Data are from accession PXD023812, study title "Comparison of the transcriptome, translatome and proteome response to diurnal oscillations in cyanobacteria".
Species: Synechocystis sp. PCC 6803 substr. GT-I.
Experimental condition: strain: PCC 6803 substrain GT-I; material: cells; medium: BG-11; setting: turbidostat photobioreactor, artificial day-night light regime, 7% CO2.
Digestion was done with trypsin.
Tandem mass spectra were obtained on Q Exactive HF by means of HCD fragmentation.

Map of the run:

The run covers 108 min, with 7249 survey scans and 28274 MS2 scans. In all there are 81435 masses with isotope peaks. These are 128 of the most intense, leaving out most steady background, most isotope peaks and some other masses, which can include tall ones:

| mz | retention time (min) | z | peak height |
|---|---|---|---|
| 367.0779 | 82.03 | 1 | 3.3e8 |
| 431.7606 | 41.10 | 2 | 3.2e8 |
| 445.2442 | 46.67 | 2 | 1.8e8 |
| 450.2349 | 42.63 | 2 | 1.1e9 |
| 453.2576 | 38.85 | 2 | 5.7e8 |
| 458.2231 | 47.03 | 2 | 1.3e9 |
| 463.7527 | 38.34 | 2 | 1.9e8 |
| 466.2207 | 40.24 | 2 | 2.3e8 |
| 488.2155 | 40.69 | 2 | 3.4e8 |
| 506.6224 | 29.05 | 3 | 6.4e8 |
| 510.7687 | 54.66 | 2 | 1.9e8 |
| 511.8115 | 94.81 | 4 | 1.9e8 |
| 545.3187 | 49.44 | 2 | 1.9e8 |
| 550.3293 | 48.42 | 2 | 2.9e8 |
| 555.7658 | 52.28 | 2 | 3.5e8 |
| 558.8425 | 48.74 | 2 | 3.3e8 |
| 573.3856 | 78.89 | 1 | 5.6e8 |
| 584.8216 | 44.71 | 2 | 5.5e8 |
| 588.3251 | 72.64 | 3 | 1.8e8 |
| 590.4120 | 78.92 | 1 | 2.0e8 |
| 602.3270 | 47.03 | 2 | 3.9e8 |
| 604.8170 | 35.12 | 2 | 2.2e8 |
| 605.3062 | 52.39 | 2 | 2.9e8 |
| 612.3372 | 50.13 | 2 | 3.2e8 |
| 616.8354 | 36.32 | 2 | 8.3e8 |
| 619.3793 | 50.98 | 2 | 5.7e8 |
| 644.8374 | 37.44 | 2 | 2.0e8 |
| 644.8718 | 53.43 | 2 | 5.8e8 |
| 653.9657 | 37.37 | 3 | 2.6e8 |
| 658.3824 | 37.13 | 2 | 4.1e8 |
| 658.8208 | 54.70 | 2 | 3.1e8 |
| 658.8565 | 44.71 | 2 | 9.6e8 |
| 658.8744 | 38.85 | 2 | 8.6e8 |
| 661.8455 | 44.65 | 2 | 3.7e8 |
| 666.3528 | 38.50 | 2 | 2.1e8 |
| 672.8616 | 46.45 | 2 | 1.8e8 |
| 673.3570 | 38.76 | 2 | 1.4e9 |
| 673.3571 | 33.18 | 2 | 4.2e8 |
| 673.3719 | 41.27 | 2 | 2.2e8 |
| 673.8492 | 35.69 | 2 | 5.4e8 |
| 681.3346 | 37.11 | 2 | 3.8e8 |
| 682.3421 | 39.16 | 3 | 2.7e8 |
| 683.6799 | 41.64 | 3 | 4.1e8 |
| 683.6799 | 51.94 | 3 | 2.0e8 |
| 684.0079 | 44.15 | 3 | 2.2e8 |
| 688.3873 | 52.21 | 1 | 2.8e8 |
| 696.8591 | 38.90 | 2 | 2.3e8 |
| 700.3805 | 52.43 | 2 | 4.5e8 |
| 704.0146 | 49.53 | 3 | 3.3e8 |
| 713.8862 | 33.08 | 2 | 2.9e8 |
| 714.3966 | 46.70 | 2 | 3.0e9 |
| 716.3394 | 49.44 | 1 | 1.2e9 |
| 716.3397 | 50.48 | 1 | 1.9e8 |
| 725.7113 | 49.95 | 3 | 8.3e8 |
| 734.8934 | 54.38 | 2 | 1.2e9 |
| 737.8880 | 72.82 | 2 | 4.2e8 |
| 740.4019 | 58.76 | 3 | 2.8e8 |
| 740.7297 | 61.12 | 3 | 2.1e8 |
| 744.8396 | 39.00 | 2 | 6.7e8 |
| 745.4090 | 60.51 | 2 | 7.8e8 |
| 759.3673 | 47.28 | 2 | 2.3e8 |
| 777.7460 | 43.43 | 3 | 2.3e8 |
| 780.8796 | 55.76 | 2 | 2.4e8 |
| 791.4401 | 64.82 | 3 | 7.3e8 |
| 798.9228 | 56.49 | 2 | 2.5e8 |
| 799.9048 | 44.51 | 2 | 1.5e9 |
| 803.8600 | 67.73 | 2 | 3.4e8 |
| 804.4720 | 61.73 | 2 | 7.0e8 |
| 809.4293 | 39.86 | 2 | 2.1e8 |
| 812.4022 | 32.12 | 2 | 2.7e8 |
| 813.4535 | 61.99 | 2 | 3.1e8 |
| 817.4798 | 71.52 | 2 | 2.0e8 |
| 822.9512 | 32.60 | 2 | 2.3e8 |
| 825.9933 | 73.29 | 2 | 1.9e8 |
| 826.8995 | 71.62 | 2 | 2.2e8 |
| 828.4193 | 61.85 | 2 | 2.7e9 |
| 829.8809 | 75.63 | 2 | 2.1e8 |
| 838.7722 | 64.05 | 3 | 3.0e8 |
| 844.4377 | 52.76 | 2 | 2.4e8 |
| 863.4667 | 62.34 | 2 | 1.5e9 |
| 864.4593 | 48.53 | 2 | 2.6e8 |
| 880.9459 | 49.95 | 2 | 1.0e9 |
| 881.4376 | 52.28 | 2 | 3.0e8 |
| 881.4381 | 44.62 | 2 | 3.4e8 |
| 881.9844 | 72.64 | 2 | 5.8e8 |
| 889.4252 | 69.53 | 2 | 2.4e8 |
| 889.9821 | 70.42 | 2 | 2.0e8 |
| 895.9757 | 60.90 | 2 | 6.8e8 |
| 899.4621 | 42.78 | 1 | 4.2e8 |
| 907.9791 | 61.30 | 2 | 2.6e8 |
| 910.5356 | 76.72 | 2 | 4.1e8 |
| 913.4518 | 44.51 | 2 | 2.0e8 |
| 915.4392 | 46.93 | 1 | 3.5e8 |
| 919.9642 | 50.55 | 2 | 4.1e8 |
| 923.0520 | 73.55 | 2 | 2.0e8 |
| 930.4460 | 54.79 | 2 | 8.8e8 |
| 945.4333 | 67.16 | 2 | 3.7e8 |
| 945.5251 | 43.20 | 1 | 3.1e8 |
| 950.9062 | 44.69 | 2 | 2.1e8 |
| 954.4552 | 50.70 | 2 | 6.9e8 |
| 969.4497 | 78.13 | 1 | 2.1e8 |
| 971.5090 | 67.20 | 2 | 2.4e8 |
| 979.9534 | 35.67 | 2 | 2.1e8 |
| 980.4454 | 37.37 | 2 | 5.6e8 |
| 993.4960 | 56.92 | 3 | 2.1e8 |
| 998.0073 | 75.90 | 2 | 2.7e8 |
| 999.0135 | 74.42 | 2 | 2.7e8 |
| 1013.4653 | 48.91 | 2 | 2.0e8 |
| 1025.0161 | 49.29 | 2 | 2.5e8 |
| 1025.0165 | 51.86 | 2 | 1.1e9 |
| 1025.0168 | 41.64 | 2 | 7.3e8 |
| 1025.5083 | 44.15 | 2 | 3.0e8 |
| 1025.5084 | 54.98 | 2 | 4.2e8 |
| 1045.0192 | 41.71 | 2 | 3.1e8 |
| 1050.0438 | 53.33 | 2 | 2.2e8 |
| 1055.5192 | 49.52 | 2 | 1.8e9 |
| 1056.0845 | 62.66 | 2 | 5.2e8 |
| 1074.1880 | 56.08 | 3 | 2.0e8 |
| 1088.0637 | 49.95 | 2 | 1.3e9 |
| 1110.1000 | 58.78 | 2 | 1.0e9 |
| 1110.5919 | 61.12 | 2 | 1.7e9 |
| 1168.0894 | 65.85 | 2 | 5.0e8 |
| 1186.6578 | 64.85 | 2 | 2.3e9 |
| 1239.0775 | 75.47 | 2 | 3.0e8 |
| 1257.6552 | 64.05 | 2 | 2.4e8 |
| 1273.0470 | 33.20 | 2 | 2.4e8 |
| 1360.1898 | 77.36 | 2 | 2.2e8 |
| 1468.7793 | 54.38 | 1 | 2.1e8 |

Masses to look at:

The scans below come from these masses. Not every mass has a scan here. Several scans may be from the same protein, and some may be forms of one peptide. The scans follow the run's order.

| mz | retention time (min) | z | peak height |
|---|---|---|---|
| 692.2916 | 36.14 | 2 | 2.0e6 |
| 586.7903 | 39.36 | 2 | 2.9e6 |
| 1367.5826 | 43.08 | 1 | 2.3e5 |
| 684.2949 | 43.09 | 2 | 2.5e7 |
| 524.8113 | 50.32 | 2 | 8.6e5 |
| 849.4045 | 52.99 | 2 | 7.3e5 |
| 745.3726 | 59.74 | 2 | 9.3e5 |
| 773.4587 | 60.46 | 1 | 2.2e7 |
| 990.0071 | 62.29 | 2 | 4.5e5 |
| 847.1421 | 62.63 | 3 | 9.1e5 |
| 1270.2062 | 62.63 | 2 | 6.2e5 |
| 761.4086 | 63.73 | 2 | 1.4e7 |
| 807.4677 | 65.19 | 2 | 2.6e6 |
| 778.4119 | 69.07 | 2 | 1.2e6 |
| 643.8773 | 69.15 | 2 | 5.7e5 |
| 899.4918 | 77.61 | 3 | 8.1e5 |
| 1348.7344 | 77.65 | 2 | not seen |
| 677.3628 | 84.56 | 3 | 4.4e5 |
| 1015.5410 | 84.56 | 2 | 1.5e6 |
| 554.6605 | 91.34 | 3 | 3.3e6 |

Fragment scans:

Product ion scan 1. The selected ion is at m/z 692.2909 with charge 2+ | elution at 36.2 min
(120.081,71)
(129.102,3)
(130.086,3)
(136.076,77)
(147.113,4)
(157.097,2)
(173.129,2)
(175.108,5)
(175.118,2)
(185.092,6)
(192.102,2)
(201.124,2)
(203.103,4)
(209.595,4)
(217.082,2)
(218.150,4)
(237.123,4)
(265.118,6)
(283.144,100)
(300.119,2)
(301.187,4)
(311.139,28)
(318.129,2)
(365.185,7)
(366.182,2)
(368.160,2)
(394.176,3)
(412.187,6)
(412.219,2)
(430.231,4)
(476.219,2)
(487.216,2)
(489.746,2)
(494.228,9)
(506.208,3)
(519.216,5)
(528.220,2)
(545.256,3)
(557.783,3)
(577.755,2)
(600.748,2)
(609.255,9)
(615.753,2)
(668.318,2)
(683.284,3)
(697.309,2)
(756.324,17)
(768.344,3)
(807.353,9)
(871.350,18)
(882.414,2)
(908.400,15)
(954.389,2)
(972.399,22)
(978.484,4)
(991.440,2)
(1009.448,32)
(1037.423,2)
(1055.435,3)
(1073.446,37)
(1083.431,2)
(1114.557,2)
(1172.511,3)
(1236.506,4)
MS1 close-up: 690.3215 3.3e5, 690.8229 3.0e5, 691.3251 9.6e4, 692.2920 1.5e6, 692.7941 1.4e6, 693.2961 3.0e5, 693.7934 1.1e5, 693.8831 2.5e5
Proposed peptide: FYTTDFDEM(+15.99)AK
How sure: very high
From: Magnesium-protoporphyrin IX monomethyl ester [oxidative] cyclase 1 (acsF1, P72584)
Interpreted peaks:
283.14: a2
136.08: immonium Y
120.08: immonium F
1073.45: y9
1009.45: y9-64
311.14: b2
972.40: y8
871.35: y7
756.32: y6
908.40: y8-64
807.35: y7-64
494.23: y4
609.26: y5
365.19: y3
412.19: b3
265.12: int(YT)
185.09: int(TT-18)
175.11: int(TT-28)
203.10: int(TT)
147.11: y1
301.19: y3-64
218.15: y2
1236.51: y10
430.23: y4-64
237.12: int(YT-28)
1055.44: y9-18
130.09: y1-17
394.18: b3-18
1172.51: y10-64
545.26: y5-64
129.10: y1-18
683.28: precursor-18^2
217.08: int(TD)
300.12: int(TTD-18)
318.13: int(TTD)
954.39: y8-18
476.22: y4-18
528.22: y9-18^2
201.12: y2-17

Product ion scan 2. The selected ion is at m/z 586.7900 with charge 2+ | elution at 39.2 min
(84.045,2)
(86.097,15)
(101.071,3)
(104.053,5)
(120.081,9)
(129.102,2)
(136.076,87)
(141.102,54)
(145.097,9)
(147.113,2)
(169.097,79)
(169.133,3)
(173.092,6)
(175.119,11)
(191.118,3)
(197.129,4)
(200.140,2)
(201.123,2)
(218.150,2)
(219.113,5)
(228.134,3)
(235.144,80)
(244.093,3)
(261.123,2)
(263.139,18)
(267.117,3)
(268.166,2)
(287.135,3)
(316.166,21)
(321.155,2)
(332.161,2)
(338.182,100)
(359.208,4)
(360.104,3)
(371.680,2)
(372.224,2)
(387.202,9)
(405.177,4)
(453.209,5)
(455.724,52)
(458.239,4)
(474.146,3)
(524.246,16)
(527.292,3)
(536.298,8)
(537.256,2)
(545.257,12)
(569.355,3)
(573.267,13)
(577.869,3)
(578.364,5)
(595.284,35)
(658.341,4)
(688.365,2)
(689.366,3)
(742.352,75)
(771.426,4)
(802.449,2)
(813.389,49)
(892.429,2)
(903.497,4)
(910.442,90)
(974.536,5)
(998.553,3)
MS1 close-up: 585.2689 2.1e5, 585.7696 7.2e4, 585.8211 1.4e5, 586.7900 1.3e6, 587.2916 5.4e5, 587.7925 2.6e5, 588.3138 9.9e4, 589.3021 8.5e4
Proposed peptide: VYPAFAADYR
How sure: very high
From: Sll0553 protein (sll0553, Q55390)
Interpreted peaks:
338.18: y2
910.44: y8
136.08: immonium Y
235.14: a2
169.10: int(PA)
742.35: y6
141.10: int(PA-28)
455.72: y8^2
813.39: y7
595.28: y5
316.17: int(PAF)
263.14: b2
524.25: y4
573.27: int(PAFAAD)
175.12: y1
120.08: immonium F
387.20: int(PAFA)
453.21: y3
219.11: int(AF)
458.24: int(PAFAA)
405.18: int(FAAD)
191.12: int(AF-28)
371.68: y6^2
321.16: y2-17
537.26: y9^2
332.16: int(YPA)
261.12: int(YP)
892.43: y8-18

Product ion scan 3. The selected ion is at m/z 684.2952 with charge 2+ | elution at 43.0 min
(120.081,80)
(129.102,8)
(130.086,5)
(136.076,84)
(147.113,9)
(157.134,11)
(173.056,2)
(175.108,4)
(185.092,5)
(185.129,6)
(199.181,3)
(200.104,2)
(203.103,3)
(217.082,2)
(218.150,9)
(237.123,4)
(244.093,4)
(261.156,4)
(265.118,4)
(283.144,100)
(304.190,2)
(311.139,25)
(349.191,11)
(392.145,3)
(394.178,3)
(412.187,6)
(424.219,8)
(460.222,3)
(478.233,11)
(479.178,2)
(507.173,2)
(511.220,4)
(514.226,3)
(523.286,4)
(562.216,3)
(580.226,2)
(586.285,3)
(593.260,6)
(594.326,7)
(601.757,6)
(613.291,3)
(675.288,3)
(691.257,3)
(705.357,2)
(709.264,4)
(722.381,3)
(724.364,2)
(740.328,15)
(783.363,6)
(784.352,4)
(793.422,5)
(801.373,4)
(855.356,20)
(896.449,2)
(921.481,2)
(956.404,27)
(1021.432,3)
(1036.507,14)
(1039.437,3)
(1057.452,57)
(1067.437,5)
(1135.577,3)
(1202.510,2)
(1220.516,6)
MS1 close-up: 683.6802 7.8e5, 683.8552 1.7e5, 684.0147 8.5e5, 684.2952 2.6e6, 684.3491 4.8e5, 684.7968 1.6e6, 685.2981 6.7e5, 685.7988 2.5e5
Compared with scan 1, the neutral mass is about 15.99 Da lighter. Recurring here: scan 1's b2, b3, y1 and y2. Shifted by that mass: scan 1's y3 to 349.19, y4 to 478.23, y5 to 593.26, y6 to 740.33, y7 to 855.36.
Proposed peptide: FYTTDFDEMAK
How sure: very high
From: Magnesium-protoporphyrin IX monomethyl ester [oxidative] cyclase 1 (acsF1, P72584)
Interpreted peaks:
283.14: a2
136.08: immonium Y
120.08: immonium F
1057.45: y9
956.40: y8
311.14: b2
855.36: y7
740.33: y6
349.19: y3
478.23: y4
147.11: y1
218.15: y2
129.10: y1-18
1220.52: y10
412.19: b3
593.26: y5
601.76: y10-18^2
130.09: y1-17
185.09: int(TT-18)
265.12: int(YT)
175.11: int(TT-28)
237.12: int(YT-28)
1039.44: y9-18
392.15: int(FDE)
203.10: int(TT)
394.18: b3-18
460.22: y4-18
675.29: precursor-18^2
507.17: int(DFDE)
479.18: int(TDFD)
217.08: int(TD)
1202.51: y10-18

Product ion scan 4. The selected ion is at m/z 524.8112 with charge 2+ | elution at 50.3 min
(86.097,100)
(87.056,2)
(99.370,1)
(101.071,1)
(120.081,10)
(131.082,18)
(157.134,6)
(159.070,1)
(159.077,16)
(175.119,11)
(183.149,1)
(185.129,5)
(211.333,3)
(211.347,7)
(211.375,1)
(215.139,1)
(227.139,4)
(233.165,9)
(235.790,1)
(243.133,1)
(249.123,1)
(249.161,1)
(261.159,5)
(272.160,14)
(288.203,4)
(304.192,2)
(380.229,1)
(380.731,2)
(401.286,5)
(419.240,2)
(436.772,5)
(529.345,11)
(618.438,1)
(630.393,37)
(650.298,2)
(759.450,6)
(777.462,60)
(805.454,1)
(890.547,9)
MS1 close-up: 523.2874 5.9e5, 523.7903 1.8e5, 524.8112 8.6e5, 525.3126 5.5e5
Proposed peptide: SAIFTQLLR
How sure: very high
From: Sll1273 protein (sll1273, P73541)
Interpreted peaks:
86.10: immonium L/I
777.46: y6
630.39: y5
131.08: a2
159.08: b2
272.16: b3
175.12: y1
529.35: y4
120.08: immonium F
233.17: int(IF-28)
890.55: y7
157.13: int(AI-28)
759.45: y6-18
436.77: y7-18^2
185.13: int(AI)
401.29: y3
261.16: int(IF)
288.20: y2
249.12: int(FT)
380.23: y6-18^2
101.07: immonium Q

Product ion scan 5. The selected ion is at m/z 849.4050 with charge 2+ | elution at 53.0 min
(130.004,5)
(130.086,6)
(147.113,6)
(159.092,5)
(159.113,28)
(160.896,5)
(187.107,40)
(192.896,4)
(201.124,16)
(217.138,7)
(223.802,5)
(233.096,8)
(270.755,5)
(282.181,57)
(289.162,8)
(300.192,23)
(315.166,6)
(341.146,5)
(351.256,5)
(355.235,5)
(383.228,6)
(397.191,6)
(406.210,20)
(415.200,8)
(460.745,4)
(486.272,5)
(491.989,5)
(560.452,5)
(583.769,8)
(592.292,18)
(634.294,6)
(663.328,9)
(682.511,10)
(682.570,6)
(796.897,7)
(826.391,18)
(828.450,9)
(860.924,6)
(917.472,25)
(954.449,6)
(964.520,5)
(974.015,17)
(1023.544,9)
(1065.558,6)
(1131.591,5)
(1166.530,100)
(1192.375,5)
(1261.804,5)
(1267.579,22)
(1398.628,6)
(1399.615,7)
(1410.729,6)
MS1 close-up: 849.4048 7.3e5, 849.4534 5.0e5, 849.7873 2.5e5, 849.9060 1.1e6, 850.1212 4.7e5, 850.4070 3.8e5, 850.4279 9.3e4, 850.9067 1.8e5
Proposed peptide: VSLMTPDQYAWGAMK
How sure: very high
From: Sll1273 protein (sll1273, P73541)
Interpreted peaks:
1166.53: y10
282.18: b3-18
187.11: b2
159.11: a2
300.19: b3
1267.58: y11
406.21: y4
592.29: y5
826.39: y7
201.12: int(SL)
663.33: y6
583.77: y10^2
233.10: int(MT)
130.09: y1-17
954.45: y8
1398.63: y12
634.29: y11^2
147.11: y1
341.15: int(PDQ)
159.09: immonium W

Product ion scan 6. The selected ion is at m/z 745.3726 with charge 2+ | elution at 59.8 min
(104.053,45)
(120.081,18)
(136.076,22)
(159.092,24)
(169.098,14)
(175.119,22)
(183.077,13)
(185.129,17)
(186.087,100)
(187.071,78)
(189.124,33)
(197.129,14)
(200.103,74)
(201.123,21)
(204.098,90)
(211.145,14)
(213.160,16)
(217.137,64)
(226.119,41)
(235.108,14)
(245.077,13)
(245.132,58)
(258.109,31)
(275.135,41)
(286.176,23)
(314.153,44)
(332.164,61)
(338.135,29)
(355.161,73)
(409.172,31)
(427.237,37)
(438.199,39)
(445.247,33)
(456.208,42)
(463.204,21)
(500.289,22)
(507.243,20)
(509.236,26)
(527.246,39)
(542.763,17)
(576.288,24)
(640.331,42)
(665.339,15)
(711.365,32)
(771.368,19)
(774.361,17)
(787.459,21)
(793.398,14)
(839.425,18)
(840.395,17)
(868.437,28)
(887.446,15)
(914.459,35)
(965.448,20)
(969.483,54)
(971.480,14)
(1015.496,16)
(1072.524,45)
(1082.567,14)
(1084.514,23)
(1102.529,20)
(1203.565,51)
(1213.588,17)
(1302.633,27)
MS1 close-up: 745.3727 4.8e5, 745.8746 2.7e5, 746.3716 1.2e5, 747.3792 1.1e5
Proposed peptide: MLSLMPQETALAQG
How sure: very high
From: Succinate--CoA ligase (sucC, P72927)
Interpreted peaks:
186.09: y2-18
204.10: y2
187.07: y2-17
355.16: int(PQE)
217.14: a2
332.16: b3
245.13: b2
104.05: immonium M
314.15: b3-18
640.33: int(PQETAL)
456.21: int(PQET)
275.14: y3
527.25: int(PQETA)
427.24: b4-18
914.46: y9
445.25: b4
258.11: y3-17
576.29: b5
286.18: int(TAL)
1084.51: b10-18
1102.53: b10

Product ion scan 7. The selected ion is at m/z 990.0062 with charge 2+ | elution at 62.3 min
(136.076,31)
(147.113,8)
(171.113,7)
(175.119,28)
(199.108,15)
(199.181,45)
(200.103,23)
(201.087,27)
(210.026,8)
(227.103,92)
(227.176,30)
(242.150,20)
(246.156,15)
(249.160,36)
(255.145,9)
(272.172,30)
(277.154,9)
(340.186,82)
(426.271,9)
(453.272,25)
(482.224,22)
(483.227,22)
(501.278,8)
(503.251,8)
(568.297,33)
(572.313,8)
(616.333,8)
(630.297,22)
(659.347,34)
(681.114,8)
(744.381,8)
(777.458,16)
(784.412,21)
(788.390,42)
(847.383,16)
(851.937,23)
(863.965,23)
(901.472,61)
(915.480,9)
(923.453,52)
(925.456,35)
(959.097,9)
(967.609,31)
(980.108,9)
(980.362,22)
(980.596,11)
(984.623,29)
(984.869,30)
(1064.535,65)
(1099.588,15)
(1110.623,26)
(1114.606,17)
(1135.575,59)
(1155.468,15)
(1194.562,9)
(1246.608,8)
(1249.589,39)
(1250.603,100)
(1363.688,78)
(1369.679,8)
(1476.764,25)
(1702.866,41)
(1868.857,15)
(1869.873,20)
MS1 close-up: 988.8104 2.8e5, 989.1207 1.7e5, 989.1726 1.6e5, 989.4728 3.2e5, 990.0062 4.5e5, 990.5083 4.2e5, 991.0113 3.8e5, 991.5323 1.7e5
Proposed peptide: IYPEIIDAYLESATQPR
How sure: very high
From: Sll0553 protein (sll0553, Q55390)
Interpreted peaks:
1250.60: y11
227.10: int(PE)
340.19: int(PEI)
1363.69: y12
1064.54: y9
901.47: y8
1135.58: y10
199.18: int(II-28)
788.39: y7
1702.87: y15
249.16: a2
659.35: y6
568.30: int(PEIID)
136.08: immonium Y
272.17: y2
227.18: int(II)
175.12: y1
1476.76: y13
453.27: int(PEII)
851.94: y15^2
199.11: int(PE-28)
277.15: b2
255.15: y2-17
915.48: b8
572.31: y5
503.25: b4
501.28: y4
616.33: b5

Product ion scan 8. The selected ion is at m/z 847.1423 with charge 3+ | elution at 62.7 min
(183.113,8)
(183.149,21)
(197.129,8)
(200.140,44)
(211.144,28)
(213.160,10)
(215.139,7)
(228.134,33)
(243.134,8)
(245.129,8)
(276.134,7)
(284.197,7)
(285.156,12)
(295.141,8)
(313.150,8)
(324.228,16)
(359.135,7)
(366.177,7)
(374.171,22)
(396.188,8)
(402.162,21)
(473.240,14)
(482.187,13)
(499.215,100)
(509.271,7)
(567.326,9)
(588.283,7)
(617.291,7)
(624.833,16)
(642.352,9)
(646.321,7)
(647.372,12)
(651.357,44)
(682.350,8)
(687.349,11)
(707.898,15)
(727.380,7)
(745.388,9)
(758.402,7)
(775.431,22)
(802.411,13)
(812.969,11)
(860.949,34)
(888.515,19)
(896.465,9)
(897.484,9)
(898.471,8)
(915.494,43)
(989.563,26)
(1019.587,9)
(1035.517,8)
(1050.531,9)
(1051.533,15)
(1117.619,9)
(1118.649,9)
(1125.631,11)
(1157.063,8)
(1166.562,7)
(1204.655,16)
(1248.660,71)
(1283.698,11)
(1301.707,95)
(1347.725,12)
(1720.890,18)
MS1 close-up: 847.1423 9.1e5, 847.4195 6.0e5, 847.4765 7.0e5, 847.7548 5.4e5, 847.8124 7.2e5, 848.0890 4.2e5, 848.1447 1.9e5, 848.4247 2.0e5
Proposed peptide: ELFQQVGIPILPSQTIQNTTALK
How sure: very high
From: Succinate--CoA ligase (sucC, P72927)
Interpreted peaks:
1301.71: y12
651.36: y12^2
915.49: b8
989.56: y9
775.43: y7
888.52: y8
1204.66: y11
324.23: int(IPI)
707.90: y13^2
802.41: b7
285.16: int(QVG)
647.37: y6
812.97: y15^2
1283.70: y12-18
1125.63: b10
1117.62: y10
745.39: b6
897.48: b8-18
642.35: y12-18^2
243.13: b2
898.47: b8-17
313.15: int(PSQ)
295.14: int(PSQ-18)
646.32: b5
215.14: a2
727.38: b6-18
758.40: y7-17
Probable second peptide in the scan: NISC(+57.02)LVMNFDPPGND, 2+, precursor 846.87. Ions: b2 228.13, y4 402.16, y5 499.22, b5 588.28, b6 687.35

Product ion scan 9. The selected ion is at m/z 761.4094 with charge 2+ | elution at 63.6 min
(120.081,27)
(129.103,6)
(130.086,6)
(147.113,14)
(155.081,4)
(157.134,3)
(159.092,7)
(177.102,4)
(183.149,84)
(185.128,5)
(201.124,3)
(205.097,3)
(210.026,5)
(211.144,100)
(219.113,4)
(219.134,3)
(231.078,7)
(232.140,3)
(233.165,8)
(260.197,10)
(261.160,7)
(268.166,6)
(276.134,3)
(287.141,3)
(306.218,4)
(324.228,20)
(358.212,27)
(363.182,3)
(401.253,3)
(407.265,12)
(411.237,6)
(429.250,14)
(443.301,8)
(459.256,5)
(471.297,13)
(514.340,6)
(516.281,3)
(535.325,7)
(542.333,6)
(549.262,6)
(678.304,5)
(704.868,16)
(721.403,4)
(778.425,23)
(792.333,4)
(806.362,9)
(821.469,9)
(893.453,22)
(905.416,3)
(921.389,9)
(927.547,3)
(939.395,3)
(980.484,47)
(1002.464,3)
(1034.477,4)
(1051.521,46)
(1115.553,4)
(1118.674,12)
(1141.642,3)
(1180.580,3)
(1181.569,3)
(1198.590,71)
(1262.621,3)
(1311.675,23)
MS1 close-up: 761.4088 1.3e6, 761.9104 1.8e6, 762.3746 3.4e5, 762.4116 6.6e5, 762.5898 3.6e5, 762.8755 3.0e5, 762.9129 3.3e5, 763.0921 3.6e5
Proposed peptide: LPIFASN(+0.98)GWQFIK
How sure: very high
From: Magnesium-protoporphyrin IX monomethyl ester [oxidative] cyclase 1 (acsF1, P72584)
Interpreted peaks:
211.14: b2
183.15: a2
1198.59: y10
980.48: y8
1051.52: y9
358.21: int(PIF)
120.08: immonium F
778.43: y6
1311.68: y11
893.45: y7
324.23: b3
704.87: y12^2
429.25: int(PIFA)
147.11: y1
471.30: b4
407.27: y3
260.20: y2
233.17: int(IF-28)
443.30: a4
261.16: int(IF)
535.33: y4
159.09: immonium W
129.10: y1-18
130.09: y1-17
542.33: b5
514.34: a5
1115.55: b10
306.22: b3-18
219.11: int(FA)
721.40: y5
1181.57: y10-17
1262.62: b11
1180.58: y10-18
276.13: int(QF)
516.28: int(PIFAS)

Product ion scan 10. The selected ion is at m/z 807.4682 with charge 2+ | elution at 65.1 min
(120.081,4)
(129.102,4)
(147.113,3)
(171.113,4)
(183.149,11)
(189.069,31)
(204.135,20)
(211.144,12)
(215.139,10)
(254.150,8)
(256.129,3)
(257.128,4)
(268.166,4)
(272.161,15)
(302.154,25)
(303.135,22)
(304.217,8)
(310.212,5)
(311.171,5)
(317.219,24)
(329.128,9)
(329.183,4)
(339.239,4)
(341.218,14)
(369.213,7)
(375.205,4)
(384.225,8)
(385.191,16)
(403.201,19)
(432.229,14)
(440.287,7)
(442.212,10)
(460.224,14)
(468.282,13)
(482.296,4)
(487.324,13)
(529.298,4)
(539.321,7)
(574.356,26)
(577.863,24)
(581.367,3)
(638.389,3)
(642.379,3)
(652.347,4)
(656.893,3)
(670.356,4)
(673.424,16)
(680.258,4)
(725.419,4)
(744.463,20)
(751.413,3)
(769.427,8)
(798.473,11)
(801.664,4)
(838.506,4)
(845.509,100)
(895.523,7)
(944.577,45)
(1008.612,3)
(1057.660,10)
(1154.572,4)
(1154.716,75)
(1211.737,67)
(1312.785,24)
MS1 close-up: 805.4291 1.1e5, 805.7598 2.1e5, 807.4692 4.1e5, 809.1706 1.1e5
Proposed peptide: MGLTGPLVTAVSGIIGK
How sure: very high
From: Succinate--CoA ligase (sucC, P72927)
Interpreted peaks:
845.51: y9
1154.72: y12
1211.74: y13
944.58: y10
189.07: b2
574.36: y6
302.15: b3
1312.79: y14
317.22: y3
577.86: y12^2
204.14: y2
744.46: y8
403.20: b4
673.42: y7
385.19: b4-18
272.16: int(GLT)
432.23: a5
341.22: int(GIIG)
460.22: b5
487.32: y5
211.14: int(PL)
183.15: int(PL-28)
1057.66: y11
442.21: b5-18
215.14: int(LT)
254.15: int(GLT-18)
769.43: b8
369.21: int(LTGP)
310.21: int(PLV)
670.36: b7
129.10: y1-18
268.17: int(GPL)
652.35: b7-18
171.11: int(GL)
329.18: int(GLTG)
482.30: int(PLVTA)
375.21: a4
147.11: y1
581.37: int(PLVTAV)
256.13: int(TGP)
751.41: b8-18
656.89: y14^2

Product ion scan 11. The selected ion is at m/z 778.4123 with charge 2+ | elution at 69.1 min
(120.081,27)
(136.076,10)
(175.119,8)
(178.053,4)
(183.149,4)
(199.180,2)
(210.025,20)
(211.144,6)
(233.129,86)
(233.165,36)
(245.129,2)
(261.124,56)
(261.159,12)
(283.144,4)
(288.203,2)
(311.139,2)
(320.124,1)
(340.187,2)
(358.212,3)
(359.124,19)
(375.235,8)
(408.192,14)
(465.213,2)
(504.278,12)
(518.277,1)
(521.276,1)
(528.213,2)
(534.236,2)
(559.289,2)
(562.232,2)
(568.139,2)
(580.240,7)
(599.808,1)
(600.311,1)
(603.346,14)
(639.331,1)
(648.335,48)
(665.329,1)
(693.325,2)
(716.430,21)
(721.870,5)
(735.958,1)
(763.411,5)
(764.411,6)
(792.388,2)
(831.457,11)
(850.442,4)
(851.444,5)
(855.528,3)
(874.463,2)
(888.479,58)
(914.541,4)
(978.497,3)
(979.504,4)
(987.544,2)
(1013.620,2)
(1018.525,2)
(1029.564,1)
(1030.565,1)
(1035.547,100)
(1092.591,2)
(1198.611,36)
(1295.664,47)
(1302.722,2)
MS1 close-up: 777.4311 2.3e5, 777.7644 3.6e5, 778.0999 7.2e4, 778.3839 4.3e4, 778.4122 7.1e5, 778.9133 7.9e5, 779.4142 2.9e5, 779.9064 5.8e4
Proposed peptide: LFPYFGDLVESLR
How sure: very high
From: Sll1273 protein (sll1273, P73541)
Interpreted peaks:
1035.55: y9
233.13: int(PY-28)
888.48: y8
261.12: int(PY)
648.34: y11^2
1295.66: y11
233.17: a2
1198.61: y10
120.08: immonium F
716.43: y6
408.19: int(FPY)
603.35: y5
261.16: b2
504.28: y4
831.46: y7
136.08: immonium Y
375.24: y3
175.12: y1
580.24: int(PYFGD)
721.87: y12^2
283.14: int(YF-28)
358.21: b3
245.13: int(FP)
465.21: int(PYFG)
288.20: y2
693.33: int(PYFGDL)
1018.53: y9-17
311.14: int(YF)
320.12: int(FGD)
521.28: b4
518.28: y9^2
600.31: y10^2 M+1
599.81: y10^2
639.33: y11-18^2

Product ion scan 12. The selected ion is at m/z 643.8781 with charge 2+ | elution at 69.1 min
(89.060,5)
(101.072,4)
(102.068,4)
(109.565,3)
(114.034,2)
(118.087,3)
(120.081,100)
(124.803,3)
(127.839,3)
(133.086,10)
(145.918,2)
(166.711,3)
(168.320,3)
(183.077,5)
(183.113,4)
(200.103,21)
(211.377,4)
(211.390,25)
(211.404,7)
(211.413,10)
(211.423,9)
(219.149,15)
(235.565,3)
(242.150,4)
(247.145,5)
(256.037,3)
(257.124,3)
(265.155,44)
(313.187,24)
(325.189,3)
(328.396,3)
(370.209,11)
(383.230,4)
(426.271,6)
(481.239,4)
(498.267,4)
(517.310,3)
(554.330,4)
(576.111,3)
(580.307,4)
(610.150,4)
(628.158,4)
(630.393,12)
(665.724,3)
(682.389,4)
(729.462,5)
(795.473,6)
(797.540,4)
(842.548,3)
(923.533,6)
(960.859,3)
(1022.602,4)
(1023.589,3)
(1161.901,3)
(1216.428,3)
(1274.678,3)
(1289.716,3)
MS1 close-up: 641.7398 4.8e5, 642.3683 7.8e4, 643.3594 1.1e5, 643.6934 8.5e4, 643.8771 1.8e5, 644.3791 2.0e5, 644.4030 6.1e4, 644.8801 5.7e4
Proposed peptide: AQLIQQLQVFV
How sure: very high
From: Thioredoxin-like protein slr0233 (slr0233, P52232)
Interpreted peaks:
120.08: immonium F
265.16: y2
313.19: b3
200.10: b2
370.21: int(IQQ)
923.53: b8
426.27: b4
795.47: b7
247.15: y2-18
183.08: b2-17
101.07: immonium Q
682.39: b6
498.27: int(QQLQ)
554.33: b5
1022.60: b9
242.15: int(QL)
257.12: int(QQ)
118.09: y1

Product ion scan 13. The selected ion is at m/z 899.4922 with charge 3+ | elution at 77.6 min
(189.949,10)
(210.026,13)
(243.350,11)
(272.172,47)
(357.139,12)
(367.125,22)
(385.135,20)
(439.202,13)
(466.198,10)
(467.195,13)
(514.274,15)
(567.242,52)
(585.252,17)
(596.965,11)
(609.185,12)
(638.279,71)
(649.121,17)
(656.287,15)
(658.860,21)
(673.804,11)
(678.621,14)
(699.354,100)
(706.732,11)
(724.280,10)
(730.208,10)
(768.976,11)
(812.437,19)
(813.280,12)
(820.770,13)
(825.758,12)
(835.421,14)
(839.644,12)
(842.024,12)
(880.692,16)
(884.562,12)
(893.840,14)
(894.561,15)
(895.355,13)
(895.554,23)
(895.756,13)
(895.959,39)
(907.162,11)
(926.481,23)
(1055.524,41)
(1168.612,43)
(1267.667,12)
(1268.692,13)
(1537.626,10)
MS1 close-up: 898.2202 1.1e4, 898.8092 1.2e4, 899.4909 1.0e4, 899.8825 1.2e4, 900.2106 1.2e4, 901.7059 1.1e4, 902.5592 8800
Proposed peptide: LSQYTELPLSLALVLENLGQNQPR
How sure: high
From: histidine kinase (sll1555, P74288)
Interpreted peaks:
699.35: y6
272.17: y2
1168.61: y10
1055.52: y9
926.48: y8
812.44: y7
514.27: y4
835.42: b7
1267.67: y11

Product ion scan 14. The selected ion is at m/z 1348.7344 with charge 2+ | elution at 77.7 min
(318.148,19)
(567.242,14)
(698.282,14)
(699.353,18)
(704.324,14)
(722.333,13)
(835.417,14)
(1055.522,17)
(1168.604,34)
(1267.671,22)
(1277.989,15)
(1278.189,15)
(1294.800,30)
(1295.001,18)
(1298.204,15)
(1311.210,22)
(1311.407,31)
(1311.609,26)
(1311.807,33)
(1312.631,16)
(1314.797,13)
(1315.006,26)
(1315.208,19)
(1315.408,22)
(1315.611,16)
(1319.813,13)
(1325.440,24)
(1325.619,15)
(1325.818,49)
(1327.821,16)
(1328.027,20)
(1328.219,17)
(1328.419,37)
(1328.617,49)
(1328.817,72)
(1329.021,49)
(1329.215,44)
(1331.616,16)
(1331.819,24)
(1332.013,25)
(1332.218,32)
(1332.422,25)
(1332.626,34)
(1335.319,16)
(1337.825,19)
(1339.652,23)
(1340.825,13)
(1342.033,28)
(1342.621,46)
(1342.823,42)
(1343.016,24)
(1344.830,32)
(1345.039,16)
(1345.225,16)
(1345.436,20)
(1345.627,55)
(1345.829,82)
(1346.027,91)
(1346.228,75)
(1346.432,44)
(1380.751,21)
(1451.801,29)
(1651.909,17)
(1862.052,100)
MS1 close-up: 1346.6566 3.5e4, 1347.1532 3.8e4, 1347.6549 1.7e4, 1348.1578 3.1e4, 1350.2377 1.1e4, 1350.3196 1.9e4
The same neutral mass as scan 13, at another charge and at about the same time. The peaks in common include that scan's b7, y6, y9, y10 and y11.
Proposed peptide: LSQYTELPLSLALVLENLGQNQPR
How sure: high
From: histidine kinase (sll1555, P74288)
Interpreted peaks:
1862.05: y17
1168.60: y10
1451.80: y13
1267.67: y11
1380.75: y12
699.35: y6
1651.91: y15
1055.52: y9
704.32: b6-18
835.42: b7
722.33: b6

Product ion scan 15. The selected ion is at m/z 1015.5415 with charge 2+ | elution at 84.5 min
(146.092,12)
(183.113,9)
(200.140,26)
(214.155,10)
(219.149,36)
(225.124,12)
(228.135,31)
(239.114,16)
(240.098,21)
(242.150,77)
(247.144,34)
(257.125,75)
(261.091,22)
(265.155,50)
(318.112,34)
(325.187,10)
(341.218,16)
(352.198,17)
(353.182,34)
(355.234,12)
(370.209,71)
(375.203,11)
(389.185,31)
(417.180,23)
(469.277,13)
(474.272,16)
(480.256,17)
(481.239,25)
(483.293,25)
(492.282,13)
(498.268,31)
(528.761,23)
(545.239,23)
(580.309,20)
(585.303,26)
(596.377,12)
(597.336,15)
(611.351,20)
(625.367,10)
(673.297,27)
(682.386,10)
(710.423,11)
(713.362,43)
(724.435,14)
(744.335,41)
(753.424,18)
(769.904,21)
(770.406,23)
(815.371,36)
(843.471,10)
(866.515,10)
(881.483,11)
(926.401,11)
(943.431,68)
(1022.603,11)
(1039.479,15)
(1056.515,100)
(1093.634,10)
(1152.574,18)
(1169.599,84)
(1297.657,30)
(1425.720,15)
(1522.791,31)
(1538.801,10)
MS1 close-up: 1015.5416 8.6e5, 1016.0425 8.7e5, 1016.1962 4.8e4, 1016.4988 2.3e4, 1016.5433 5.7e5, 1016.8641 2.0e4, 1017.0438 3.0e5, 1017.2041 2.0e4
Compared with scan 12, this peptide measures about 743.33 Da heavier. Recurring here: scan 12's y2. Moved by the same mass: that scan's b2 to 943.43 (b9 here), b3 to 1056.52 (b10 here), b4 to 1169.60 (b11 here), b5 to 1297.66 (b12 here), b6 to 1425.72 (b13 here).
Proposed peptide: MEGVQQAAQLIQQLQVFV
How sure: very high
From: Thioredoxin-like protein slr0233 (slr0233, P52232)
Interpreted peaks:
1056.52: b10
1169.60: b11
370.21: int(IQQ)
943.43: b9
265.16: y2
744.34: b7
815.37: b8
247.14: y2-18
318.11: b3
498.27: int(QQLQ)
389.19: a4
1297.66: b12
673.30: b6
483.29: int(QLIQ)
417.18: b4
545.24: b5
261.09: b2
1152.57: b11-17
341.22: int(LQV)
474.27: y4-18
1425.72: b13
1039.48: b10-17
469.28: int(QLQV)
492.28: y4
355.23: int(QLI)
926.40: b9-17
375.20: int(QVF)
1538.80: b14

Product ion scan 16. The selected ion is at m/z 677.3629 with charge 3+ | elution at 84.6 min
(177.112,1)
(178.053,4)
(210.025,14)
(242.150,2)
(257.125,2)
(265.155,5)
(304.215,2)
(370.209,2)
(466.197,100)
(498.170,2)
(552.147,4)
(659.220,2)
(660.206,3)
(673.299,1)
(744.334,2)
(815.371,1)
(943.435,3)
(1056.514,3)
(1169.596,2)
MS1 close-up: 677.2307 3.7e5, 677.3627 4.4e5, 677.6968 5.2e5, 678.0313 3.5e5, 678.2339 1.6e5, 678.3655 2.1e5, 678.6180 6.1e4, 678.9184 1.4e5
Same neutral mass as scan 15, in a different charge state and at about the same time. Shared peaks include that scan's b6, b7, b8, b9, b10, b11 and y2.
Proposed peptide: MEGVQQAAQLIQQLQVFV
How sure: high
From: Thioredoxin-like protein slr0233 (slr0233, P52232)
Interpreted peaks:
265.16: y2
1056.51: b10
943.44: b9
744.33: b7
1169.60: b11
673.30: b6
815.37: b8

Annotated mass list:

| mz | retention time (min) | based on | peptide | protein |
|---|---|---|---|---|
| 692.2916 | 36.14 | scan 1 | FYTTDFDEM(+15.99)AK | acsF1 |
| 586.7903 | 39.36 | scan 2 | VYPAFAADYR | Sll0553 protein (Q55390) |
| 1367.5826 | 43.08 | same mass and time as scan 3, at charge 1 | FYTTDFDEMAK | acsF1 |
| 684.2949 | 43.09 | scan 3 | FYTTDFDEMAK | acsF1 |
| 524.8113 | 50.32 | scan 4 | SAIFTQLLR | Sll1273 protein (P73541) |
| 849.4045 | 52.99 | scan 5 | VSLMTPDQYAWGAMK | Sll1273 protein (P73541) |
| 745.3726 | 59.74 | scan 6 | MLSLMPQETALAQG | sucC |
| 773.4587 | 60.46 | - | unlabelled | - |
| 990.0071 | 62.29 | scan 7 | IYPEIIDAYLESATQPR | Sll0553 protein (Q55390) |
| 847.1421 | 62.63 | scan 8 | ELFQQVGIPILPSQTIQNTTALK | sucC |
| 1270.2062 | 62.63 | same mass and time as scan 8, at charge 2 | ELFQQVGIPILPSQTIQNTTALK | sucC |
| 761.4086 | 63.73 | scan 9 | LPIFASN(+0.98)GWQFIK | acsF1 |
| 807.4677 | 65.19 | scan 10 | MGLTGPLVTAVSGIIGK | sucC |
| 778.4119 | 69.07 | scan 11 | LFPYFGDLVESLR | Sll1273 protein (P73541) |
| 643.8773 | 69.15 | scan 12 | AQLIQQLQVFV | slr0233 |
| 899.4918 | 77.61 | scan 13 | LSQYTELPLSLALVLENLGQNQPR | histidine kinase (P74288) |
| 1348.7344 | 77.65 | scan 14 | LSQYTELPLSLALVLENLGQNQPR | histidine kinase (P74288) |
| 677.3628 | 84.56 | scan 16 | MEGVQQAAQLIQQLQVFV | slr0233 |
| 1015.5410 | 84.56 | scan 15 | MEGVQQAAQLIQQLQVFV | slr0233 |
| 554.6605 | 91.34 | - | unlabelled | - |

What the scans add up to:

- Scans 1, 3 and 9: 2 peptides of Magnesium-protoporphyrin IX monomethyl ester [oxidative] cyclase 1 (acsF1, P72584). These scans cover residues 30-40 and 329-341 of its 358 residues.
- Scans 2 and 7: 2 peptides of Sll0553 protein (sll0553, Q55390). These scans cover residues 107-116 and 241-257 of its 345 residues.
- Scans 4, 5 and 11: 3 peptides of Sll1273 protein (sll1273, P73541). These scans cover residues 56-64, 76-90 and 376-388 of its 474 residues.
- Scans 6, 8 and 10: 3 peptides of Succinate--CoA ligase (sucC, P72927). These scans cover residues 10-32, 151-167 and 388-401 of its 401 residues.
- Scans 12, 15 and 16: 2 peptides of Thioredoxin-like protein slr0233 (slr0233, P52232). These scans cover residues 88-105 of its 105 residues.